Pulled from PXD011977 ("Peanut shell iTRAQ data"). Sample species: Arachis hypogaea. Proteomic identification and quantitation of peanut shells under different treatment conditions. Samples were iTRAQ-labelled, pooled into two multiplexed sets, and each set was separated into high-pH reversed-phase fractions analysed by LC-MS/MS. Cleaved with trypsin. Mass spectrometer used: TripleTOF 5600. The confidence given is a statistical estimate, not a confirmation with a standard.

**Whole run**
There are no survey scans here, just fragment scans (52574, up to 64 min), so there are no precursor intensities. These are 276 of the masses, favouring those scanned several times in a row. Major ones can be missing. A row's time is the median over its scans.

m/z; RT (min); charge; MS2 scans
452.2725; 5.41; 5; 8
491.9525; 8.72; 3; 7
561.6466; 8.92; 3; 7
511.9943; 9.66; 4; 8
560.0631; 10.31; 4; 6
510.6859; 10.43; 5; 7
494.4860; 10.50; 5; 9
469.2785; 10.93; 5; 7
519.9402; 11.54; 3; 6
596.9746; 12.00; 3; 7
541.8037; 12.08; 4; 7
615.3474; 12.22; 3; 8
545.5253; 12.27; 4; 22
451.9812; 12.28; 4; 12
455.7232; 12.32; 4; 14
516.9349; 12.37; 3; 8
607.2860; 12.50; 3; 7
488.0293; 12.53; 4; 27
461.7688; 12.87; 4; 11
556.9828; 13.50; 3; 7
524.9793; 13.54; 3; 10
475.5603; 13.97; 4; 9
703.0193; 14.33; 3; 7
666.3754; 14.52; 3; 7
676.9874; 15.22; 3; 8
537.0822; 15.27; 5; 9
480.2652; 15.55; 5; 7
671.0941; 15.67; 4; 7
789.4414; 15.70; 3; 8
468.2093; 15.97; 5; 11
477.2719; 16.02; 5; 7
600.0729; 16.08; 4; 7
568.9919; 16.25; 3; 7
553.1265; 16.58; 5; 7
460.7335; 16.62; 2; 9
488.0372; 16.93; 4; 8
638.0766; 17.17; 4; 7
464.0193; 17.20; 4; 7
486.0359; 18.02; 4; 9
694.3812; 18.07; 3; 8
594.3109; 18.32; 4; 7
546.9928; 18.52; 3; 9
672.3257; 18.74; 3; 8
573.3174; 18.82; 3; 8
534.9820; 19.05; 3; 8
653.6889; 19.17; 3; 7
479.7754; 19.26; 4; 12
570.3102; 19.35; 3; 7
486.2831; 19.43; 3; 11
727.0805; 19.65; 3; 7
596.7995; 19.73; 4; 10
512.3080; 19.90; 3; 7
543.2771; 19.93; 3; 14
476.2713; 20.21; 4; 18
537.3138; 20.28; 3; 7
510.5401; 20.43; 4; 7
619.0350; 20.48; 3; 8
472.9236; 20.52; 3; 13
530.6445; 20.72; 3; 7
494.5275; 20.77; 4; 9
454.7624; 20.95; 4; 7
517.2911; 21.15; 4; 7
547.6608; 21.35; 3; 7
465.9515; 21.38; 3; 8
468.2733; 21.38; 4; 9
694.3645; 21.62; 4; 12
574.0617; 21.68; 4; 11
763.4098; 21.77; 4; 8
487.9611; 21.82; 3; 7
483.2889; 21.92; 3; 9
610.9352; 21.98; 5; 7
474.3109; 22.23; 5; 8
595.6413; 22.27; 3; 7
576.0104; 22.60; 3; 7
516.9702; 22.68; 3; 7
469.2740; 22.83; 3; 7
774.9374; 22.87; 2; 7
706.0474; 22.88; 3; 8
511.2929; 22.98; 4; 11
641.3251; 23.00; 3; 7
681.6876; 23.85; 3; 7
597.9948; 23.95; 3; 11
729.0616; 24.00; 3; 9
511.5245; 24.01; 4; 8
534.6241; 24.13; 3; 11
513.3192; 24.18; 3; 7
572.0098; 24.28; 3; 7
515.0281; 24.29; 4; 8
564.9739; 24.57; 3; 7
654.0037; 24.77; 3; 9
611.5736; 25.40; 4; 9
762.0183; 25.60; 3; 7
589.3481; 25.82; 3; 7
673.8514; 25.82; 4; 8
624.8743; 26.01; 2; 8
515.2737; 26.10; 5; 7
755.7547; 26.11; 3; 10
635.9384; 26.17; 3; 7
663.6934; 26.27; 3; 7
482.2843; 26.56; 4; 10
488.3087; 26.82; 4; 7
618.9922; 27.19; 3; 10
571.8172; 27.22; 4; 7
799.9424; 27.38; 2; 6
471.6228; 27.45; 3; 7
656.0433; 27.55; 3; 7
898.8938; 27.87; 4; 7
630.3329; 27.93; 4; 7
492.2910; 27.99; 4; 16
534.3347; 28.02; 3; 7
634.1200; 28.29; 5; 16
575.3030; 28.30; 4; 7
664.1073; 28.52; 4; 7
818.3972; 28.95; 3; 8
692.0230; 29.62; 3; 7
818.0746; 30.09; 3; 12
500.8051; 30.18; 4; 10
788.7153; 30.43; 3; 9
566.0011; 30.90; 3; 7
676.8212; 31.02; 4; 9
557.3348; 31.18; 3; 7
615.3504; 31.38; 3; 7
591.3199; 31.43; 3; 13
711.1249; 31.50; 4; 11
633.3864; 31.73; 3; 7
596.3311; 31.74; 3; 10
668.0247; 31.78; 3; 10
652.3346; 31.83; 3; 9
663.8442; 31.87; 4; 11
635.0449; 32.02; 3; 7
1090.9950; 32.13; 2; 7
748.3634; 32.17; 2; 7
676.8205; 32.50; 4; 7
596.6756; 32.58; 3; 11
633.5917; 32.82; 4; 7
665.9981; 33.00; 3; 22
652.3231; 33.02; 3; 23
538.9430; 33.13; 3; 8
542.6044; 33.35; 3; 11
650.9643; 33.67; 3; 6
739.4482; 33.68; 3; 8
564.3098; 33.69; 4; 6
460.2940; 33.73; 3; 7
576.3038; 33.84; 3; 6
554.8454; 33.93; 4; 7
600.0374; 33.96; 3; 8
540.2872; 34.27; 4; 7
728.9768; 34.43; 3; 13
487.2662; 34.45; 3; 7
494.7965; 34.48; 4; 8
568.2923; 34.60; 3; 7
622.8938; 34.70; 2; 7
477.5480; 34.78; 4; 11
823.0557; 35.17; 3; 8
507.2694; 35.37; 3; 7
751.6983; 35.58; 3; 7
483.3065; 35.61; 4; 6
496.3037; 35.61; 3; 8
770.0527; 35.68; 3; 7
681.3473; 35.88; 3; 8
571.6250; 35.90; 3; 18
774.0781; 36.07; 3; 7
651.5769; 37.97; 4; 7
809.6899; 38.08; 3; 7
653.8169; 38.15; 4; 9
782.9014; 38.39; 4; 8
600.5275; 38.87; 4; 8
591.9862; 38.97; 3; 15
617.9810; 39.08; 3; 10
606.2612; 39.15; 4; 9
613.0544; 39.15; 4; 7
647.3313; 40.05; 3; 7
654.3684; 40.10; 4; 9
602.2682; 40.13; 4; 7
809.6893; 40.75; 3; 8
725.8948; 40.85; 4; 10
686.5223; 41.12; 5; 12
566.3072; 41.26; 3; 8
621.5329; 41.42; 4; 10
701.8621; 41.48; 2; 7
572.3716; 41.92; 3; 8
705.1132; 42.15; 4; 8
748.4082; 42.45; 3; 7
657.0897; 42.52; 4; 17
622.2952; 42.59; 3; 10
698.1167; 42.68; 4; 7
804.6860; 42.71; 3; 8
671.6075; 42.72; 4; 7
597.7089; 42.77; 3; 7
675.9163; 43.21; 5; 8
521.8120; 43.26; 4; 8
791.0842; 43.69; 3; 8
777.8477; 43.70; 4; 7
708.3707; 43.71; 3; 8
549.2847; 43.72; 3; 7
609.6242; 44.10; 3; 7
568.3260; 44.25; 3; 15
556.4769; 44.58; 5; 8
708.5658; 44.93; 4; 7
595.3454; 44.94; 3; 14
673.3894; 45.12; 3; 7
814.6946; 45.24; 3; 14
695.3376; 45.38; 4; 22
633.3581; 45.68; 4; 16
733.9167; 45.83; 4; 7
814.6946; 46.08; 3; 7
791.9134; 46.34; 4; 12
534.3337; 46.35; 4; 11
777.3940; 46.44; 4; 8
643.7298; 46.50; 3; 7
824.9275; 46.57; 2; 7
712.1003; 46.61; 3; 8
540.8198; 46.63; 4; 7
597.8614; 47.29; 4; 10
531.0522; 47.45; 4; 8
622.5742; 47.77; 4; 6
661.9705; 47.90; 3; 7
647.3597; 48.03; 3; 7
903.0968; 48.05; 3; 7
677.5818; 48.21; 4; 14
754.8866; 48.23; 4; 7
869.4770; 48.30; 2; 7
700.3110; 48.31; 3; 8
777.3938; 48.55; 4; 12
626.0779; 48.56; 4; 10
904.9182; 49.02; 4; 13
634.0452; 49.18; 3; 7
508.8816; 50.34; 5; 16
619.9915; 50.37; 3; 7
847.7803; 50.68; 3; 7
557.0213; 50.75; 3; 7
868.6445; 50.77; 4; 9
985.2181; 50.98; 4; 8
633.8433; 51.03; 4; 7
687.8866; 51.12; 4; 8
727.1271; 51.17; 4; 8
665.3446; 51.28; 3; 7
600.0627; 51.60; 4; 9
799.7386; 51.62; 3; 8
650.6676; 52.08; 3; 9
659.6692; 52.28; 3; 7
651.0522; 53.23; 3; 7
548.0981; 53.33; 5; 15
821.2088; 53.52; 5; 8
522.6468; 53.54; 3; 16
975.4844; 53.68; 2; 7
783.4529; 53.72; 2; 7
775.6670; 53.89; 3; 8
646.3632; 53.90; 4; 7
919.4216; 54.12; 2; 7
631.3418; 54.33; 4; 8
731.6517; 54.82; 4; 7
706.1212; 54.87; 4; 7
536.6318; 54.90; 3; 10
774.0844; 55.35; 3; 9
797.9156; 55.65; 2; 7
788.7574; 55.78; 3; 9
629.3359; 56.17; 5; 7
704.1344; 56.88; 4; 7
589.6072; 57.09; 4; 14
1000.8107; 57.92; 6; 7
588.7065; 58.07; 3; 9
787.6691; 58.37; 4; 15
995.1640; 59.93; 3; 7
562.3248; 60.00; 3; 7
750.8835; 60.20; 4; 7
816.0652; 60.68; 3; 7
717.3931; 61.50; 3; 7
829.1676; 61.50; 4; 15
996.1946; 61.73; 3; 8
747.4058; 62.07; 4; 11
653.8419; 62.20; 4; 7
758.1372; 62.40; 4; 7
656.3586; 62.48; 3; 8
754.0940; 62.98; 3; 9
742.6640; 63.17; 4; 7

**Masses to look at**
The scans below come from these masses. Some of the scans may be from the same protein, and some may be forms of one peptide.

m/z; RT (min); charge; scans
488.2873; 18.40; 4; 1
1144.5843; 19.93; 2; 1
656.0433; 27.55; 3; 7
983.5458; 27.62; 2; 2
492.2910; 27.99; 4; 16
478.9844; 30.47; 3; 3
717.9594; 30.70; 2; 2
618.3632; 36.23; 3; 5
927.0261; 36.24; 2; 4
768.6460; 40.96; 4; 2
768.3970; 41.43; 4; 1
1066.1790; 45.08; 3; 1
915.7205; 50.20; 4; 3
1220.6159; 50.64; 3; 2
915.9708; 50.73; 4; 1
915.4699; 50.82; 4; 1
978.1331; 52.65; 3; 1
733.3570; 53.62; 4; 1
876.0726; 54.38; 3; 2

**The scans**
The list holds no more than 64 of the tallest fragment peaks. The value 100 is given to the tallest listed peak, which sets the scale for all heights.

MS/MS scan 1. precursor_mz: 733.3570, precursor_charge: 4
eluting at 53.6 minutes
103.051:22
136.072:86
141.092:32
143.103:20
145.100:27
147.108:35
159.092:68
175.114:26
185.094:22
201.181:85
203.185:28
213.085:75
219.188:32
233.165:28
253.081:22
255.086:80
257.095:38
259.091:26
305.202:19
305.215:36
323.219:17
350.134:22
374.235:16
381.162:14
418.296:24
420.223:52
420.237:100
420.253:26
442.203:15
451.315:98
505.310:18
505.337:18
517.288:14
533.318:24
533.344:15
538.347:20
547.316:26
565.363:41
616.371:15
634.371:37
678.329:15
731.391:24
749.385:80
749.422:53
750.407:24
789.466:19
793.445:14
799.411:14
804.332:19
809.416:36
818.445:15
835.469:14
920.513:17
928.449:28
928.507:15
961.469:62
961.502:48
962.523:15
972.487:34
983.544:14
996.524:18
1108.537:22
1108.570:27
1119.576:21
Assigned peaks: 136.072 = immonium Y, 420.237 = b1, 451.315 = y1, 533.318 = b2, 565.363 = y2, 634.371 = b3, 731.391 = b4-H2O, 749.385 = b4, 809.416 = y4, 961.469 = b6, 972.487 = y5, 1108.537 = b7
ID: [+304.2054]-DITDPDFLESNFLFYDENK[+304.2054]
Confidence: 99%
Close rivals: -

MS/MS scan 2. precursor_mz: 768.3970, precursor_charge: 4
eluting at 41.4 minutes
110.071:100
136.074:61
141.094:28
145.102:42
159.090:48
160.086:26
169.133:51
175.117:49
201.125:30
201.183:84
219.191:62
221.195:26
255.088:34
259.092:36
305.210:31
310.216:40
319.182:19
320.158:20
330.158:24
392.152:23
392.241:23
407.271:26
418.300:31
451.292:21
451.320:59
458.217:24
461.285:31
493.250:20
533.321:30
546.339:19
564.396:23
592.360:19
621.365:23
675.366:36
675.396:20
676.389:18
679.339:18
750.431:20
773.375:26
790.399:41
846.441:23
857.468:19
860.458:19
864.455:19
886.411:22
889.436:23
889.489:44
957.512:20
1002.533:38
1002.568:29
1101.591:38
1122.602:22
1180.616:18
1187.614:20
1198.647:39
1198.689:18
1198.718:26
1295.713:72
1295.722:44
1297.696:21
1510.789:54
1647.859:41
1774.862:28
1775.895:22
Assigned peaks: 110.071 = immonium H, 136.074 = immonium Y, 159.090 = immonium W, 175.117 = y1, 305.210 = intact tag, 392.241 = b1, 458.217 = y3-NH3, 493.250 = y8-NH3²⁺, 592.360 = b3, 675.366 = y5, 790.399 = y6, 889.436 = y7, 1002.533 = y8, 1101.591 = y9, 1198.647 = y10, 1295.713 = y11, 1510.789 = b11, 1647.859 = b12, 1775.895 = b13
ID: [+304.2054]-SSLYDALRNAN[+0.9840]HQPPVLVDLSWNR
Confidence: 60%
Close rivals: [+304.2054]-SSLYDALRN[+0.9840]ANHQPPVLVDLSWNR (confidence 30%)

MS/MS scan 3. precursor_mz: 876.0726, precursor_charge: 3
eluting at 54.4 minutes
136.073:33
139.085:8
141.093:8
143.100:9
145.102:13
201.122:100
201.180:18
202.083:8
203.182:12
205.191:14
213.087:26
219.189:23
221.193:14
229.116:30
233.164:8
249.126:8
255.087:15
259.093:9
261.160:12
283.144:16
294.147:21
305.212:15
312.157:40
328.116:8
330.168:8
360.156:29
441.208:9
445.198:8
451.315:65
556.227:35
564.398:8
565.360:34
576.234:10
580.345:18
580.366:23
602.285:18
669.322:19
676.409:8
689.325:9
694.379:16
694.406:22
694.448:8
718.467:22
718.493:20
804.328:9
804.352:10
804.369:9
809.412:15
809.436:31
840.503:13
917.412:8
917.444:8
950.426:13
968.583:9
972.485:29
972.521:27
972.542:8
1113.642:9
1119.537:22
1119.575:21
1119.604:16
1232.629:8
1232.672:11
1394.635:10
Relative to scan 1, this peptide measures about 304.20 Da lighter. Shared peaks include that scan's y1, y2 and y5. Moved by the same mass: that scan's b2 to 229.116, b3 to 330.168, b7 to 804.352.
Assigned peaks: 136.073 = immonium Y, 201.122 = a2, 202.083 = int(SN), 213.087 = int(DP), 229.116 = b2, 233.164 = int(FL-CO), 261.160 = int(FL), 305.212 = intact tag, 312.157 = b3-H2O, 328.116 = int(DPD), 330.168 = b3, 360.156 = int(PDF), 445.198 = b4, 451.315 = y1, 565.360 = y2, 602.285 = int(PDFLE), 694.406 = y3, 804.352 = b7, 809.436 = y4, 917.412 = b8, 972.485 = y5, 1119.575 = y6, 1232.629 = y7, 1394.635 = b12
ID: DITDPDFLESNFLFYDENK[+304.2054]
Confidence: 99%
Close rivals: -

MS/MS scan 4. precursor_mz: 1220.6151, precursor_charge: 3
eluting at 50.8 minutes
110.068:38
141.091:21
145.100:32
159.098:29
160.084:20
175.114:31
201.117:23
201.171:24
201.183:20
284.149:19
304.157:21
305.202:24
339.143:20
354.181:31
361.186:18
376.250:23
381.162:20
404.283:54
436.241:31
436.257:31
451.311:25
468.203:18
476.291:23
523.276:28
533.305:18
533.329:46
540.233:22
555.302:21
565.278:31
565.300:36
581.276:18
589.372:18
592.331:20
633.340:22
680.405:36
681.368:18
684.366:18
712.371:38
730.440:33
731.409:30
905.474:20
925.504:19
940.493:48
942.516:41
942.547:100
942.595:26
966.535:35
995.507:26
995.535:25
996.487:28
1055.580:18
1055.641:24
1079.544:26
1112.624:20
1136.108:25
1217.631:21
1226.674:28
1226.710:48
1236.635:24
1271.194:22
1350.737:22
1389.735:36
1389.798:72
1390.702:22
Assigned peaks: 339.143 = int(SHN), 354.181 = int(PQQ), 404.283 = b1, 476.291 = y4, 533.329 = b2, 589.372 = y5, 680.405 = b3, 925.504 = y8-NH3, 942.547 = y8, 995.507 = b6, 1055.641 = y9, 1079.544 = b16²⁺, 1136.108 = b17²⁺, 1217.631 = b18²⁺, 1226.674 = y11, 1236.635 = b8, 1389.735 = y12
ID: [+304.2054]-VEFSNNLQILDLSHNEIYGNIPQQLTTVR
Confidence: 90%
Close rivals: -

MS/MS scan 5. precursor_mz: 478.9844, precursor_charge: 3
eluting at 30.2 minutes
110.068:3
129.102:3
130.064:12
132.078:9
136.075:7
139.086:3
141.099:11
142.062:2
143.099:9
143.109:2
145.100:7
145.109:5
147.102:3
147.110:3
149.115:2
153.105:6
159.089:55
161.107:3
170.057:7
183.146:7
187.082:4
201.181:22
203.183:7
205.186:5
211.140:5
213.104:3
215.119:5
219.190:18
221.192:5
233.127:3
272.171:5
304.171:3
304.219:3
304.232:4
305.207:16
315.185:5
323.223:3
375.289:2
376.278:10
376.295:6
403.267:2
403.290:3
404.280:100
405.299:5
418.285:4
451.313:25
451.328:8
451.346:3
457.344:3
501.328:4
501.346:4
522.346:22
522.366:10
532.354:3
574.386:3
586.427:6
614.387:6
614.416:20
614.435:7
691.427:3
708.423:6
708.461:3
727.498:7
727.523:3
Assigned peaks: 159.089 = immonium W, 183.146 = int(PI-CO), 211.140 = int(PI), 305.207 = intact tag, 376.278 = a1, 404.280 = b1, 451.313 = y1, 501.328 = b2, 522.346 = y2, 586.427 = a3, 614.416 = b3, 708.423 = y3, 727.498 = b4
ID: [+304.2054]-VPILWAK[+304.2054]
Confidence: 98%
Close rivals: -

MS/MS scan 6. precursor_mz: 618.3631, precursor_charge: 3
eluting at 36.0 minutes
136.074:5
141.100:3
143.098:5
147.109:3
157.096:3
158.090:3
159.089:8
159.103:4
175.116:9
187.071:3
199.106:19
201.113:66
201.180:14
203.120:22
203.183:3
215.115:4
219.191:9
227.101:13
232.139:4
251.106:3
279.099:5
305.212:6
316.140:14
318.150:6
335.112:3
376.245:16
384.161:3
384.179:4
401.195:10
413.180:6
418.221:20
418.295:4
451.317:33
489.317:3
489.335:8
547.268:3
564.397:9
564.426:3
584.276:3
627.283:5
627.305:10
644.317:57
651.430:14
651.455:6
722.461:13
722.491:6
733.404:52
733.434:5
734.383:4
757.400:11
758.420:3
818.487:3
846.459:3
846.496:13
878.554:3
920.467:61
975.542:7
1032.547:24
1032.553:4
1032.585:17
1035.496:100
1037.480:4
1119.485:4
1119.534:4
Assigned peaks: 305.212 = intact tag, 376.245 = b1, 451.317 = y1, 489.335 = b2, 564.397 = y2, 651.430 = y3, 722.461 = y4, 733.404 = b4, 818.487 = a5, 846.496 = b5, 878.554 = y6, 975.542 = b6, 1032.553 = b7
ID: [+304.2054]-ALEDIEGVASLK[+304.2054]
Confidence: 99%
Close rivals: -

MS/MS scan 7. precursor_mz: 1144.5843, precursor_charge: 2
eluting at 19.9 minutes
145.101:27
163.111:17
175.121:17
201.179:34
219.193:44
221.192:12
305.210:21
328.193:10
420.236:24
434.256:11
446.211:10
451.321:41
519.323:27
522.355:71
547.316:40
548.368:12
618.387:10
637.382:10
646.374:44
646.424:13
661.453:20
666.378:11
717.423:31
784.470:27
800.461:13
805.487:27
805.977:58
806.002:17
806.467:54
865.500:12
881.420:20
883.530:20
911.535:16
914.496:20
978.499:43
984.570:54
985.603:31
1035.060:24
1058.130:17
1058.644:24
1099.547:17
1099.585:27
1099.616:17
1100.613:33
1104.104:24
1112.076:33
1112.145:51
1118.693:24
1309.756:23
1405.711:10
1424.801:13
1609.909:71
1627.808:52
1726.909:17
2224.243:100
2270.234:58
Assigned peaks: -
ID: no confident match

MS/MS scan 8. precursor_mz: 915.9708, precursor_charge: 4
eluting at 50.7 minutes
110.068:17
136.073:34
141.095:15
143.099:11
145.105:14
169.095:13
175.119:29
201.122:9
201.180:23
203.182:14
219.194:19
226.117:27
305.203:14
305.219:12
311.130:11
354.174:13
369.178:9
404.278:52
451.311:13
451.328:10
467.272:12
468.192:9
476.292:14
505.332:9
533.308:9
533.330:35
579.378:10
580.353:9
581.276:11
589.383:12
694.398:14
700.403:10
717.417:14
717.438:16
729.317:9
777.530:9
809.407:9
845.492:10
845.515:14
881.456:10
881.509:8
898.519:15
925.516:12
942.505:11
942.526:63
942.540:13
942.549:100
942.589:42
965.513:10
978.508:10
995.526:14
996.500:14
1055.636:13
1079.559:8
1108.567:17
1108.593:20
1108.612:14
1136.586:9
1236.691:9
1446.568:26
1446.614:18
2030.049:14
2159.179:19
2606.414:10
Assigned peaks: 136.073 = immonium Y, 175.119 = y1, 404.278 = b1, 476.292 = y4, 505.332 = a2, 533.330 = b2, 700.403 = y6-NH3, 717.417 = y6, 845.492 = y7, 881.456 = b5, 925.516 = y8-NH3, 942.540 = y8, 965.513 = y25³⁺, 995.526 = b6, 1055.636 = y9, 1079.559 = b16²⁺, 1108.593 = b7, 2030.049 = b15
ID: [+304.2054]-VEFSNNLQILDLSHN[+0.9840]QIYGN[+0.9840]IPQQLTTVR
Confidence: 35%
Close rivals: [+304.2054]-VEFSNNLQILDLSHN[+0.9840]QIYGNIPQQLTTVR isolated at M+1 (confidence 30%); [+304.2054]-VEFSNNLQ[+0.9840]ILDLSHNQIYGN[+0.9840]IPQQLTTVR (confidence 10%); [+304.2054]-VEFSNNLQILDLSHNQ[+0.9840]IYGN[+0.9840]IPQQLTTVR (confidence 10%)

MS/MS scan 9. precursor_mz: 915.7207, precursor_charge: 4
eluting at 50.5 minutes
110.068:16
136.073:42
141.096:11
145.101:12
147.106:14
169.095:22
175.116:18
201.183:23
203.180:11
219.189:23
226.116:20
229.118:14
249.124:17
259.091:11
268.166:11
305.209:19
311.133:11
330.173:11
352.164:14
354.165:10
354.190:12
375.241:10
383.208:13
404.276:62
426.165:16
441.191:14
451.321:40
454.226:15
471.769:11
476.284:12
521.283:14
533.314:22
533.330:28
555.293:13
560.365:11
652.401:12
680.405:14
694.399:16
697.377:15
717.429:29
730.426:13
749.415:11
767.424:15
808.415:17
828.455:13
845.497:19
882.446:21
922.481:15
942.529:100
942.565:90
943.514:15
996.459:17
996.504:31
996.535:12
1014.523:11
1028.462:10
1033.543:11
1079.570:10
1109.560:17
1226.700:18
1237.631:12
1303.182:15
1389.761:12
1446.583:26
The same neutral mass as scan 4, at another charge and at about the same time. Shared peaks include scan 4's b1, b2, b3, y4, y8, y11 and y12.
Assigned peaks: 136.073 = immonium Y, 175.116 = y1, 375.241 = y3, 404.276 = b1, 471.769 = y8²⁺, 476.284 = y4, 533.330 = b2, 652.401 = a3, 680.405 = b3, 717.429 = y6, 749.415 = b4-H2O, 767.424 = b4, 828.455 = y7-NH3, 845.497 = y7, 942.529 = y8, 1033.543 = y18-NH3²⁺, 1079.570 = b16²⁺, 1226.700 = y11, 1237.631 = b19-NH3²⁺, 1303.182 = b20²⁺, 1389.761 = y12
ID: [+304.2054]-VEFSNNLQILDLSHNEIYGNIPQQLTTVR
Confidence: 99%
Close rivals: -

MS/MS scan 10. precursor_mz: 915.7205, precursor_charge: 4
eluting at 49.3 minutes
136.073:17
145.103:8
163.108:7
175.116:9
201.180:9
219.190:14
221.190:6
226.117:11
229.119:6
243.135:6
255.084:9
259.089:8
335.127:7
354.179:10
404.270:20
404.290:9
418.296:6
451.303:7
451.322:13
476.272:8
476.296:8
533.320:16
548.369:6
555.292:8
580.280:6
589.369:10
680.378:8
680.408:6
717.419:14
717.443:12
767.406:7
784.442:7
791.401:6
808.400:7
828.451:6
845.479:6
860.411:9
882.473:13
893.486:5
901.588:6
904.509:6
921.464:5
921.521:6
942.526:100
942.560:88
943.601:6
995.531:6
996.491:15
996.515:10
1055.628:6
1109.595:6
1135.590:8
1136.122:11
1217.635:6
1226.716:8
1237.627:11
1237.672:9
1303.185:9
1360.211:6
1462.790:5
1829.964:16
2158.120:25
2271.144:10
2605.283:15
The same precursor as scan 9. Recurring here: that scan's b2, b20²⁺, y1, y6, y7 and y8.
Assigned peaks: 136.073 = immonium Y, 175.116 = y1, 354.179 = int(PQQ), 533.320 = b2, 589.369 = y5, 717.419 = y6, 828.451 = y7-NH3, 845.479 = y7, 942.526 = y8, 1055.628 = y9, 1136.122 = b17²⁺, 1217.635 = b18²⁺, 1237.627 = b19-NH3²⁺, 1303.185 = b20²⁺, 2158.120 = b16, 2605.283 = b20
ID: [+304.2054]-VEFSNNLQILDLSHNEIYGNIPQQLTTVR
Confidence: 90%
Close rivals: -

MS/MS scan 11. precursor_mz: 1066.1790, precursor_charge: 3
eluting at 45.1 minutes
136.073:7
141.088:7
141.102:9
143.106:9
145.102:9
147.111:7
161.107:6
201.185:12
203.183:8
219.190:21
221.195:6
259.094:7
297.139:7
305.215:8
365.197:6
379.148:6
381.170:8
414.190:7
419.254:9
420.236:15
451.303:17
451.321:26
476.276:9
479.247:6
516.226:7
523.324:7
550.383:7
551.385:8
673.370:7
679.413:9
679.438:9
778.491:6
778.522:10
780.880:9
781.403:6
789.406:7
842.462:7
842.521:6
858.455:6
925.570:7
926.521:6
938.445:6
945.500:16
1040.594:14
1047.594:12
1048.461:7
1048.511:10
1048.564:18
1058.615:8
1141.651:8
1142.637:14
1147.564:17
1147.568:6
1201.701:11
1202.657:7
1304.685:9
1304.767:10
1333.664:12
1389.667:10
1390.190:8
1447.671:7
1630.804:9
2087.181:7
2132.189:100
Assigned peaks: 136.073 = immonium Y, 305.215 = intact tag, 419.254 = b1, 451.321 = y1, 476.276 = b2, 550.383 = y2, 551.385 = y2 M+1, 679.438 = y3, 778.491 = y4, 789.406 = b5, 925.570 = y5, 1040.594 = y6, 1141.651 = y7, 1147.564 = b9, 1304.685 = y8, 1447.671 = b12
ID: [+304.2054]-NGPDTSGDVDANLSLMYTN[+0.9840]FVEVK[+304.2054] isolated at M+1
Confidence: 80%
Close rivals: -

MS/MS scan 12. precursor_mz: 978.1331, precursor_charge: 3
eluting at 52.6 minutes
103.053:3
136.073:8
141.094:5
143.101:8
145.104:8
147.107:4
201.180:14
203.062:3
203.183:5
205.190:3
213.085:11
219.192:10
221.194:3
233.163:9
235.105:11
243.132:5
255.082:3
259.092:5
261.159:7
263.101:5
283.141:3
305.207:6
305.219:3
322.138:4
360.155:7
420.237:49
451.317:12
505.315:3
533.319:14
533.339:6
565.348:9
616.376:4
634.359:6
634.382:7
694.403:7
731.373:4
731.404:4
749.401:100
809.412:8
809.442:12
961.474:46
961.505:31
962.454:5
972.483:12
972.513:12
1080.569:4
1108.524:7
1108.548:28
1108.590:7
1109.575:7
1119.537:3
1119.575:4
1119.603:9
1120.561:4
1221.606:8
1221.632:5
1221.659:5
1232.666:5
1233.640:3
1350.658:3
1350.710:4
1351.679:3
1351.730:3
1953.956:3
Assigned peaks: 136.073 = immonium Y, 213.085 = int(DP), 233.163 = int(FL-CO), 243.132 = int(LE), 261.159 = int(FL), 263.101 = int(DF), 360.155 = int(PDF), 420.237 = b1, 451.317 = y1, 533.319 = b2, 634.382 = b3, 694.403 = y3, 749.401 = b4, 809.442 = y4, 961.474 = b6, 972.483 = y5, 1108.548 = b7, 1119.575 = y6, 1221.632 = b8, 1232.666 = y7, 1350.658 = b9, 1953.956 = y13-NH3
ID: [+304.2054]-DITDPDFLESN[+0.9840]FLFYDENK[+304.2054] isolated at M+1
Confidence: 90%
Close rivals: -

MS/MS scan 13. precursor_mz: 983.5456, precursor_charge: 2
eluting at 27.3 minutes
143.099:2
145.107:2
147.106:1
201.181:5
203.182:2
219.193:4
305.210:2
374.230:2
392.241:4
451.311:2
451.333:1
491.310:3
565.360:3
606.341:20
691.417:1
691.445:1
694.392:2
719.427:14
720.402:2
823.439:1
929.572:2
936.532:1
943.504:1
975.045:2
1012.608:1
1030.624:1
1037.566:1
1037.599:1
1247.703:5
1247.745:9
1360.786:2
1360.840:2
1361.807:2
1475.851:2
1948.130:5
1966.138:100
Assigned peaks: 305.210 = intact tag, 392.241 = b1, 451.311 = y1, 491.310 = b2, 565.360 = y2, 606.341 = b3, 694.392 = y3, 719.427 = b4, 823.439 = y4, 929.572 = b6, 936.532 = y5, 975.045 = prec-NH3²⁺, 1012.608 = b7-H2O, 1030.624 = b7, 1037.566 = y6, 1247.703 = y8, 1360.786 = y9, 1475.851 = y10
ID: [+304.2054]-SVDLPLTLEENK[+304.2054]
Confidence: 99%
Close rivals: -

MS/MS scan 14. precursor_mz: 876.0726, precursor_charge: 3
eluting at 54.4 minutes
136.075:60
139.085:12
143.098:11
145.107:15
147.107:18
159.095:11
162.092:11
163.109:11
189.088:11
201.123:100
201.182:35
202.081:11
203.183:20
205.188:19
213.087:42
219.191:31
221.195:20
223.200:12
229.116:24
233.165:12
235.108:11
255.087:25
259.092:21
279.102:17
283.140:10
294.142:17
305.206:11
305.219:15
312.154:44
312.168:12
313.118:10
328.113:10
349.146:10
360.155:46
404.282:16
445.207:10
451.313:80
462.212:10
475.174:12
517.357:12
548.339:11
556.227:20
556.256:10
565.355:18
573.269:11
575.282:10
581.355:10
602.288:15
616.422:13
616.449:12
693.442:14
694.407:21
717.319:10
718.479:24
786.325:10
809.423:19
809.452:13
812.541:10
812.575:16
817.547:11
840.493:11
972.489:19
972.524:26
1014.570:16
The same precursor as scan 3 and at about the same time. Recurring here: scan 3's b2, y1, y2, y4 and y5.
Assigned peaks: 136.075 = immonium Y, 201.123 = a2, 229.116 = b2, 312.154 = b3-H2O, 328.113 = int(DPD), 349.146 = int(SNF), 451.313 = y1, 475.174 = int(DPDF), 565.355 = y2, 786.325 = b7-H2O, 809.423 = y4, 972.489 = y5
ID: DITDPDFLESNFLFYDENK[+304.2054]
Confidence: 90%
Close rivals: -

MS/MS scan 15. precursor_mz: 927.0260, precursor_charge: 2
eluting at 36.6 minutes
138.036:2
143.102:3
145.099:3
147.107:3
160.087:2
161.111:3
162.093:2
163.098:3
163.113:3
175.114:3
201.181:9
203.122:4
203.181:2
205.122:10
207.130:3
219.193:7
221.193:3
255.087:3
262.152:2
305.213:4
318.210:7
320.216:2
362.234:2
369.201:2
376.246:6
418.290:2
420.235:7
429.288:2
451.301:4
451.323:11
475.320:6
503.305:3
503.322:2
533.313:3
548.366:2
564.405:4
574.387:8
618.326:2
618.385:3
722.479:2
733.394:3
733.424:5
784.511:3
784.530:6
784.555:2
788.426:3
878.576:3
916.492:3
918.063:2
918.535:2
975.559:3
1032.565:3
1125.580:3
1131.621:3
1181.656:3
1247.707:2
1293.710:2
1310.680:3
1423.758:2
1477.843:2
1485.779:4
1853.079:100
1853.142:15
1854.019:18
Same neutral mass as scan 6, in a different charge state. Shared peaks include scan 6's b1, b4, b7, y1 and y2.
Assigned peaks: 305.213 = intact tag, 376.246 = b1, 451.323 = y1, 564.405 = y2, 618.385 = b3, 722.479 = y4, 733.394 = b4, 878.576 = y6, 918.063 = prec-H2O²⁺, 918.535 = prec-NH3²⁺, 1032.565 = b7, 1131.621 = b8, 1477.843 = y11
ID: [+304.2054]-ALEDIEGVASLK[+304.2054]
Confidence: 90%
Close rivals: -

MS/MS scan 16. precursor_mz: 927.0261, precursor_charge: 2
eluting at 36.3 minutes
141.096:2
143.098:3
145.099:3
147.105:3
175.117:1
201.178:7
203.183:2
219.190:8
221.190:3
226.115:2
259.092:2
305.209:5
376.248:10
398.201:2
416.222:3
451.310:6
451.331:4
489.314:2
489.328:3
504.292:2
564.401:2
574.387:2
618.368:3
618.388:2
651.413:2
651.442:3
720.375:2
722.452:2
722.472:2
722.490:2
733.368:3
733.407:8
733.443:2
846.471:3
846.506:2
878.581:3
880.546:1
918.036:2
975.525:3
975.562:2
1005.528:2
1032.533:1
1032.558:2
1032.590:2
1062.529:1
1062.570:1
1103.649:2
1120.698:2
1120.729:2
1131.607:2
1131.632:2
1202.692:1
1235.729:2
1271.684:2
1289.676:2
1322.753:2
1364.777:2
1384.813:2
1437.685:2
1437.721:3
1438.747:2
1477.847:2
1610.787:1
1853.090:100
Same precursor as scan 15 and at about the same time. Shared peaks include scan 15's b1, b4, b7, b8, y2, y4 and y11.
Assigned peaks: 376.248 = b1, 451.310 = y1, 489.328 = b2, 564.401 = y2, 618.368 = b3, 651.442 = y3, 722.472 = y4, 733.407 = b4, 846.471 = b5, 918.036 = prec-H2O²⁺, 975.525 = b6, 1032.558 = b7, 1103.649 = y8-NH3, 1120.698 = y8, 1131.632 = b8, 1235.729 = y9, 1271.684 = b10-H2O, 1289.676 = b10, 1364.777 = y10, 1477.847 = y11, 1853.090 = prec
ID: [+304.2054]-ALEDIEGVASLK[+304.2054]
Confidence: 99%
Close rivals: -

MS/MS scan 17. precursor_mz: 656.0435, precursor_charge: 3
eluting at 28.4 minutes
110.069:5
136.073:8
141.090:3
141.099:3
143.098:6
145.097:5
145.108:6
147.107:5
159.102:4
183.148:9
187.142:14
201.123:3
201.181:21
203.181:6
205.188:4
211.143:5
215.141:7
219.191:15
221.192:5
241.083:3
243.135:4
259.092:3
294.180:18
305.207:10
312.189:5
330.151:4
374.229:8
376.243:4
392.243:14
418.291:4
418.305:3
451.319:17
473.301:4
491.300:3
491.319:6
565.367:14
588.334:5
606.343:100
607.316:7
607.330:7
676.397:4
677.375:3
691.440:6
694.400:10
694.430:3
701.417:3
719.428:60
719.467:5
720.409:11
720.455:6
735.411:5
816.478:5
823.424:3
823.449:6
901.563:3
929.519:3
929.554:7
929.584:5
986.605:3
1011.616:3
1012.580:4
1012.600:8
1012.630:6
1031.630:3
The same neutral mass as scan 13, in a different charge state. The peaks in common include that scan's b2, b3, b4, b6, y1, y2, y3 and y4.
Assigned peaks: 183.148 = int(LP-CO), 211.143 = int(LP), 215.141 = int(LT), 241.083 = int(EE-H2O), 243.135 = int(LE), 259.092 = int(EE), 392.243 = b1, 451.319 = y1, 473.301 = b2-H2O, 491.319 = b2, 565.367 = y2, 588.334 = b3-H2O, 606.343 = b3, 676.397 = y3-H2O, 677.375 = y3-NH3, 694.400 = y3, 701.417 = b4-H2O, 719.428 = b4, 816.478 = b5, 823.449 = y4, 901.563 = a6, 929.554 = b6, 1012.600 = b7-H2O
ID: [+304.2054]-SVDLPLTLEENK[+304.2054]
Confidence: 99%
Close rivals: -

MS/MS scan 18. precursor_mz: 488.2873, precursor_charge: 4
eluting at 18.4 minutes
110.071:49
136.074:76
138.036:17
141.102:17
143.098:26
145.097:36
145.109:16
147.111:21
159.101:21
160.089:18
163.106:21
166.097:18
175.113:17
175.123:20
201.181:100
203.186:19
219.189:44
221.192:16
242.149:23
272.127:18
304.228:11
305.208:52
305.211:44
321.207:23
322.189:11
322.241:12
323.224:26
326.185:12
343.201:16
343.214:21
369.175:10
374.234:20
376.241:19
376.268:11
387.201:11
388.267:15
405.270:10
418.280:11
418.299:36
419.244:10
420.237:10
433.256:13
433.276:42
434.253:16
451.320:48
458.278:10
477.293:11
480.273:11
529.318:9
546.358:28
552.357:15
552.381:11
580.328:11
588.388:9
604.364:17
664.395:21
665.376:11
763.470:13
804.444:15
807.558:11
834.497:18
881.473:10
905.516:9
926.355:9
Assigned peaks: 110.071 = immonium H, 175.123 = y1, 326.185 = y3-NH3, 343.214 = y3, 418.299 = b1, 480.273 = y4, 546.358 = b3, 664.395 = y6, 763.470 = y7, 804.444 = b6, 834.497 = y8, 905.516 = y9
ID: [+304.2054]-LAGSGNIQAAVALHPAR
Confidence: 99%
Close rivals: -

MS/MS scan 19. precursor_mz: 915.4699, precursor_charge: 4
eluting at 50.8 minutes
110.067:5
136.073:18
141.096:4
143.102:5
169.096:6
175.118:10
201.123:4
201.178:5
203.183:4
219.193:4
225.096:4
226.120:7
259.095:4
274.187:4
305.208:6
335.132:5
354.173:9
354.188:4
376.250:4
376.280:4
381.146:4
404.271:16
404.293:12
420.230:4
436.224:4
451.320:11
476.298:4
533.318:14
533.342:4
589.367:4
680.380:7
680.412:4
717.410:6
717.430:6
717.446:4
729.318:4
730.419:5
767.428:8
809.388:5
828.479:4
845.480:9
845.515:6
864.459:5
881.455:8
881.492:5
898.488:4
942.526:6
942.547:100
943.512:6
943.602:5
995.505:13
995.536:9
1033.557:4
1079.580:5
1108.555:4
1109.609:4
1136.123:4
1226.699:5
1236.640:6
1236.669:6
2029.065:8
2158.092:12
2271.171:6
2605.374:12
Assigned peaks: 136.073 = immonium Y, 175.118 = y1, 201.123 = int(LS), 225.096 = int(SH), 226.120 = int(PQ), 274.187 = y2, 335.132 = int(YGN), 354.173 = int(PQQ), 376.280 = a1, 533.318 = b2, 589.367 = y5, 680.380 = b3, 717.430 = y6, 767.428 = b4, 845.480 = y7, 864.459 = y15-NH3²⁺, 881.455 = b5, 942.547 = y8, 995.505 = b6, 1226.699 = y11, 1236.640 = b8, 2029.065 = b15
ID: [+304.2054]-VEFSNNLQILDLSHNQIYGNIPQQLTTVR
Confidence: 99%
Close rivals: -

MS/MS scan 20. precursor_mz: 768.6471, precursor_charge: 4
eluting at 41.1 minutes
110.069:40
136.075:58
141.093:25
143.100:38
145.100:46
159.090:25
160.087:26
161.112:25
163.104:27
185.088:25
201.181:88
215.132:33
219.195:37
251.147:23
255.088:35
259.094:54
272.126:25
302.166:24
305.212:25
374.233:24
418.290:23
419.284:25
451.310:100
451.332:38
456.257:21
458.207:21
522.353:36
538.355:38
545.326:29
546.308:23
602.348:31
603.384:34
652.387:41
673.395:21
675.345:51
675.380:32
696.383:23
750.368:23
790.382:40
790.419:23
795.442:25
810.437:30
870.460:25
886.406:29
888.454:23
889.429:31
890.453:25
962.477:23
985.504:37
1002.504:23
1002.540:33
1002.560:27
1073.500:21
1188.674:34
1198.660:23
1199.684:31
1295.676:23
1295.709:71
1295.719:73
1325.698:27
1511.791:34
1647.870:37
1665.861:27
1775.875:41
Assigned peaks: 110.069 = immonium H, 136.075 = immonium Y, 159.090 = immonium W, 305.212 = intact tag, 456.257 = int(DALR), 458.207 = y3-NH3, 675.345 = y5, 790.382 = y6, 870.460 = b5, 888.454 = b13²⁺, 985.504 = b15²⁺, 1002.540 = y8, 1198.660 = y10, 1295.709 = y11, 1325.698 = b9, 1647.870 = b12, 1775.875 = b13
ID: [+304.2054]-SSLYDALRN[+0.9840]ANHQPPVLVDLSWNR isolated at M+1
Confidence: 75%
Close rivals: -

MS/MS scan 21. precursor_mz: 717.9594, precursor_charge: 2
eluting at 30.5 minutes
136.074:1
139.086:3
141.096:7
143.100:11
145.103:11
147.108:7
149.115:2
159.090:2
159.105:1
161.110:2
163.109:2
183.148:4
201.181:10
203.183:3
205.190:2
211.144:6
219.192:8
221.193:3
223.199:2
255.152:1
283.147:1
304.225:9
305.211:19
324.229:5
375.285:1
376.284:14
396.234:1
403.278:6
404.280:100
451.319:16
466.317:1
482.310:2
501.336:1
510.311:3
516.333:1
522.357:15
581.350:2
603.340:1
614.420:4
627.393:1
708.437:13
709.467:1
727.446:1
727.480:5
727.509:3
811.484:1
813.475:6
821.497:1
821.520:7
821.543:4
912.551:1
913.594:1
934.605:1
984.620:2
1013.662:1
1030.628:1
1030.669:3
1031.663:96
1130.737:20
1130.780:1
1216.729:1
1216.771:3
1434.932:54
The same neutral mass as scan 5, at another charge and at about the same time. Recurring here: that scan's b1, b2, b3, b4, y1, y2 and y3.
Assigned peaks: 159.090 = immonium W, 183.148 = int(PI-CO), 211.144 = int(PI), 305.211 = intact tag, 324.229 = int(PIL), 376.284 = a1, 404.280 = b1, 451.319 = y1, 501.336 = b2, 510.311 = int(PILW), 516.333 = y6²⁺, 522.357 = y2, 581.350 = int(PILWA), 614.420 = b3, 708.437 = y3, 727.509 = b4, 821.520 = y4, 934.605 = y5, 984.620 = b6, 1031.663 = y6, 1434.932 = prec
ID: [+304.2054]-VPILWAK[+304.2054]
Confidence: 99%
Close rivals: -

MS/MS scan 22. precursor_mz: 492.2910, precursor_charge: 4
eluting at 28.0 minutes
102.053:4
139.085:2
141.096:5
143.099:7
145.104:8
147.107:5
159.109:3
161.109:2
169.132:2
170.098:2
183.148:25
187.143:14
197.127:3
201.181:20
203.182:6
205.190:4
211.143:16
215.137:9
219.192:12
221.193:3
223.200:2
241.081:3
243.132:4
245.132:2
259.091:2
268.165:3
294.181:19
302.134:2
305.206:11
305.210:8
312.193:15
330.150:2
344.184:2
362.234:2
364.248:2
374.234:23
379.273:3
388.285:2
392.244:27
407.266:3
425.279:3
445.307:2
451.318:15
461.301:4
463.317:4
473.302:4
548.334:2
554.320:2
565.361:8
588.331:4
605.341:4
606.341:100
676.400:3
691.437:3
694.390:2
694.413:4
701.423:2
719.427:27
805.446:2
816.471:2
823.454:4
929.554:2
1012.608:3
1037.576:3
Same neutral mass as scan 17, at another charge and at about the same time. Shared peaks include that scan's b3, b4, b5, b6, y1, y2, y3 and y4.
Assigned peaks: 183.148 = int(LP-CO), 187.143 = int(LT-CO), 197.127 = int(LT-H2O), 211.143 = int(LP), 215.137 = int(LT), 241.081 = int(EE-H2O), 243.132 = int(LE), 259.091 = int(EE), 294.181 = int(PLT-H2O), 305.210 = intact tag, 312.193 = int(PLT), 344.184 = int(TLE), 364.248 = a1, 392.244 = b1, 425.279 = int(LPLT), 451.318 = y1, 463.317 = a2, 473.302 = b2-H2O, 548.334 = y2-NH3, 554.320 = int(PLTLE), 565.361 = y2, 588.331 = b3-H2O, 606.341 = b3, 676.400 = y3-H2O, 694.413 = y3, 701.423 = b4-H2O, 719.427 = b4, 805.446 = y4-H2O, 816.471 = b5, 823.454 = y4, 929.554 = b6, 1012.608 = b7-H2O, 1037.576 = y6
ID: [+304.2054]-SVDLPLTLEENK[+304.2054]
Confidence: 99%
Close rivals: -

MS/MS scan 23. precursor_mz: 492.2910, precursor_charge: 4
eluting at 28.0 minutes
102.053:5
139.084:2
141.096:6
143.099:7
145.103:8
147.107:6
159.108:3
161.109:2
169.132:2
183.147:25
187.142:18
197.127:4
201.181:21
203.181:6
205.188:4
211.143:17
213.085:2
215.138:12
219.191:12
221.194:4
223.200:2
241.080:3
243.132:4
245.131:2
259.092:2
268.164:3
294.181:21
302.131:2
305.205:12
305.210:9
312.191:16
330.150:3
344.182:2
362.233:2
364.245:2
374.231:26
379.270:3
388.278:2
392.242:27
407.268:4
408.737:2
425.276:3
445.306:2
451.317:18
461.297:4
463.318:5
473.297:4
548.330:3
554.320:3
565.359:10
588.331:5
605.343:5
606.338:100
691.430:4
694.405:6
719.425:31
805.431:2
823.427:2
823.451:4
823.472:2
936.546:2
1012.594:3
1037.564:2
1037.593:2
The same precursor as scan 22 and at about the same time. Recurring here: that scan's b1, b3, b4, y1, y2, y3, y4 and y6.
Assigned peaks: 102.053 = immonium E, 183.147 = int(LP-CO), 187.142 = int(LT-CO), 197.127 = int(LT-H2O), 211.143 = int(LP), 215.138 = int(LT), 241.080 = int(EE-H2O), 243.132 = int(LE), 259.092 = int(EE), 294.181 = int(PLT-H2O), 305.210 = intact tag, 312.191 = int(PLT), 344.182 = int(TLE), 364.245 = a1, 392.242 = b1, 425.276 = int(LPLT), 451.317 = y1, 463.318 = a2, 473.297 = b2-H2O, 548.330 = y2-NH3, 554.320 = int(PLTLE), 565.359 = y2, 588.331 = b3-H2O, 606.338 = b3, 691.430 = a4, 694.405 = y3, 719.425 = b4, 805.431 = y4-H2O, 823.451 = y4, 936.546 = y5, 1012.594 = b7-H2O, 1037.564 = y6
ID: [+304.2054]-SVDLPLTLEENK[+304.2054]
Confidence: 99%
Close rivals: -

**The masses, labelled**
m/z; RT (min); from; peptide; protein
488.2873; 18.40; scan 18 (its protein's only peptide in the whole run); [+304.2054]-LAGSGNIQAAVALHPAR; Dienelactone hydrolase domain-containing protein (A0A445DKE3) (rests on one peptide)
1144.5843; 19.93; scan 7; unknown; -
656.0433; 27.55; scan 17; [+304.2054]-SVDLPLTLEENK[+304.2054]; Tyrosinase copper-binding domain-containing protein (A0A444ZWU6)
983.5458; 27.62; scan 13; [+304.2054]-SVDLPLTLEENK[+304.2054]; Tyrosinase copper-binding domain-containing protein (A0A444ZWU6)
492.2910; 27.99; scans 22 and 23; [+304.2054]-SVDLPLTLEENK[+304.2054]; Tyrosinase copper-binding domain-containing protein (A0A444ZWU6)
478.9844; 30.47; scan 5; [+304.2054]-VPILWAK[+304.2054]; Tyrosinase copper-binding domain-containing protein (A0A444ZWU6)
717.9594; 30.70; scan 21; [+304.2054]-VPILWAK[+304.2054]; Tyrosinase copper-binding domain-containing protein (A0A444ZWU6)
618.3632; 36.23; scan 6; [+304.2054]-ALEDIEGVASLK[+304.2054]; Uncharacterized protein (A0A445D0U1)
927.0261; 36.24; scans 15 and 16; [+304.2054]-ALEDIEGVASLK[+304.2054]; Uncharacterized protein (A0A445D0U1)
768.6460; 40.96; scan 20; [+304.2054]-SSLYDALRN[+0.9840]ANHQPPVLVDLSWNR isolated at M+1 (uncertain); Tyrosinase copper-binding domain-containing protein (A0A444ZWU6), if the peptide is right
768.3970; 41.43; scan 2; [+304.2054]-SSLYDALRNAN[+0.9840]HQPPVLVDLSWNR (site uncertain); Tyrosinase copper-binding domain-containing protein (A0A444ZWU6)
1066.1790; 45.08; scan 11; [+304.2054]-NGPDTSGDVDANLSLMYTN[+0.9840]FVEVK[+304.2054] isolated at M+1 (uncertain); Tyrosinase copper-binding domain-containing protein (A0A444ZWU6), if the peptide is right
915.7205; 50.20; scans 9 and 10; [+304.2054]-VEFSNNLQILDLSHNEIYGNIPQQLTTVR; Leucine-rich repeat-containing N-terminal plant-type domain-containing protein (A0A444ZT34)
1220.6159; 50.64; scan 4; [+304.2054]-VEFSNNLQILDLSHNEIYGNIPQQLTTVR; Leucine-rich repeat-containing N-terminal plant-type domain-containing protein (A0A444ZT34)
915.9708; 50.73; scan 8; [+304.2054]-VEFSNNLQILDLSHN[+0.9840]QIYGN[+0.9840]IPQQLTTVR (modification uncertain); a variant or close relative of Leucine-rich repeat-containing N-terminal plant-type domain-containing protein (A0A444ZT34)
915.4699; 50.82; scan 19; [+304.2054]-VEFSNNLQILDLSHNQIYGNIPQQLTTVR; a variant or close relative of Leucine-rich repeat-containing N-terminal plant-type domain-containing protein (A0A444ZT34)
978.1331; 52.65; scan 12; [+304.2054]-DITDPDFLESN[+0.9840]FLFYDENK[+304.2054] isolated at M+1; Tyrosinase copper-binding domain-containing protein (A0A444ZWU6)
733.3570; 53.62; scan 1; [+304.2054]-DITDPDFLESNFLFYDENK[+304.2054]; Tyrosinase copper-binding domain-containing protein (A0A444ZWU6)
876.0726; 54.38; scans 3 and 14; DITDPDFLESNFLFYDENK[+304.2054]; Tyrosinase copper-binding domain-containing protein (A0A444ZWU6)

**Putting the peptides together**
- Scans 1, 2, 3, 5, 12, 13, 14, 17, 21, 22 and 23: 4 peptides of Tyrosinase copper-binding domain-containing protein (Ahy_B03g063269, A0A444ZWU6). These scans cover residues 240-263, 368-386, 409-415 and 436-447 of its 571 residues. Scans 11 and 20 may belong here too.
- Scans 4, 8, 9, 10 and 19: 2 peptides of Leucine-rich repeat-containing N-terminal plant-type domain-containing protein (Ahy_B03g062141, A0A444ZT34) or of its close relatives.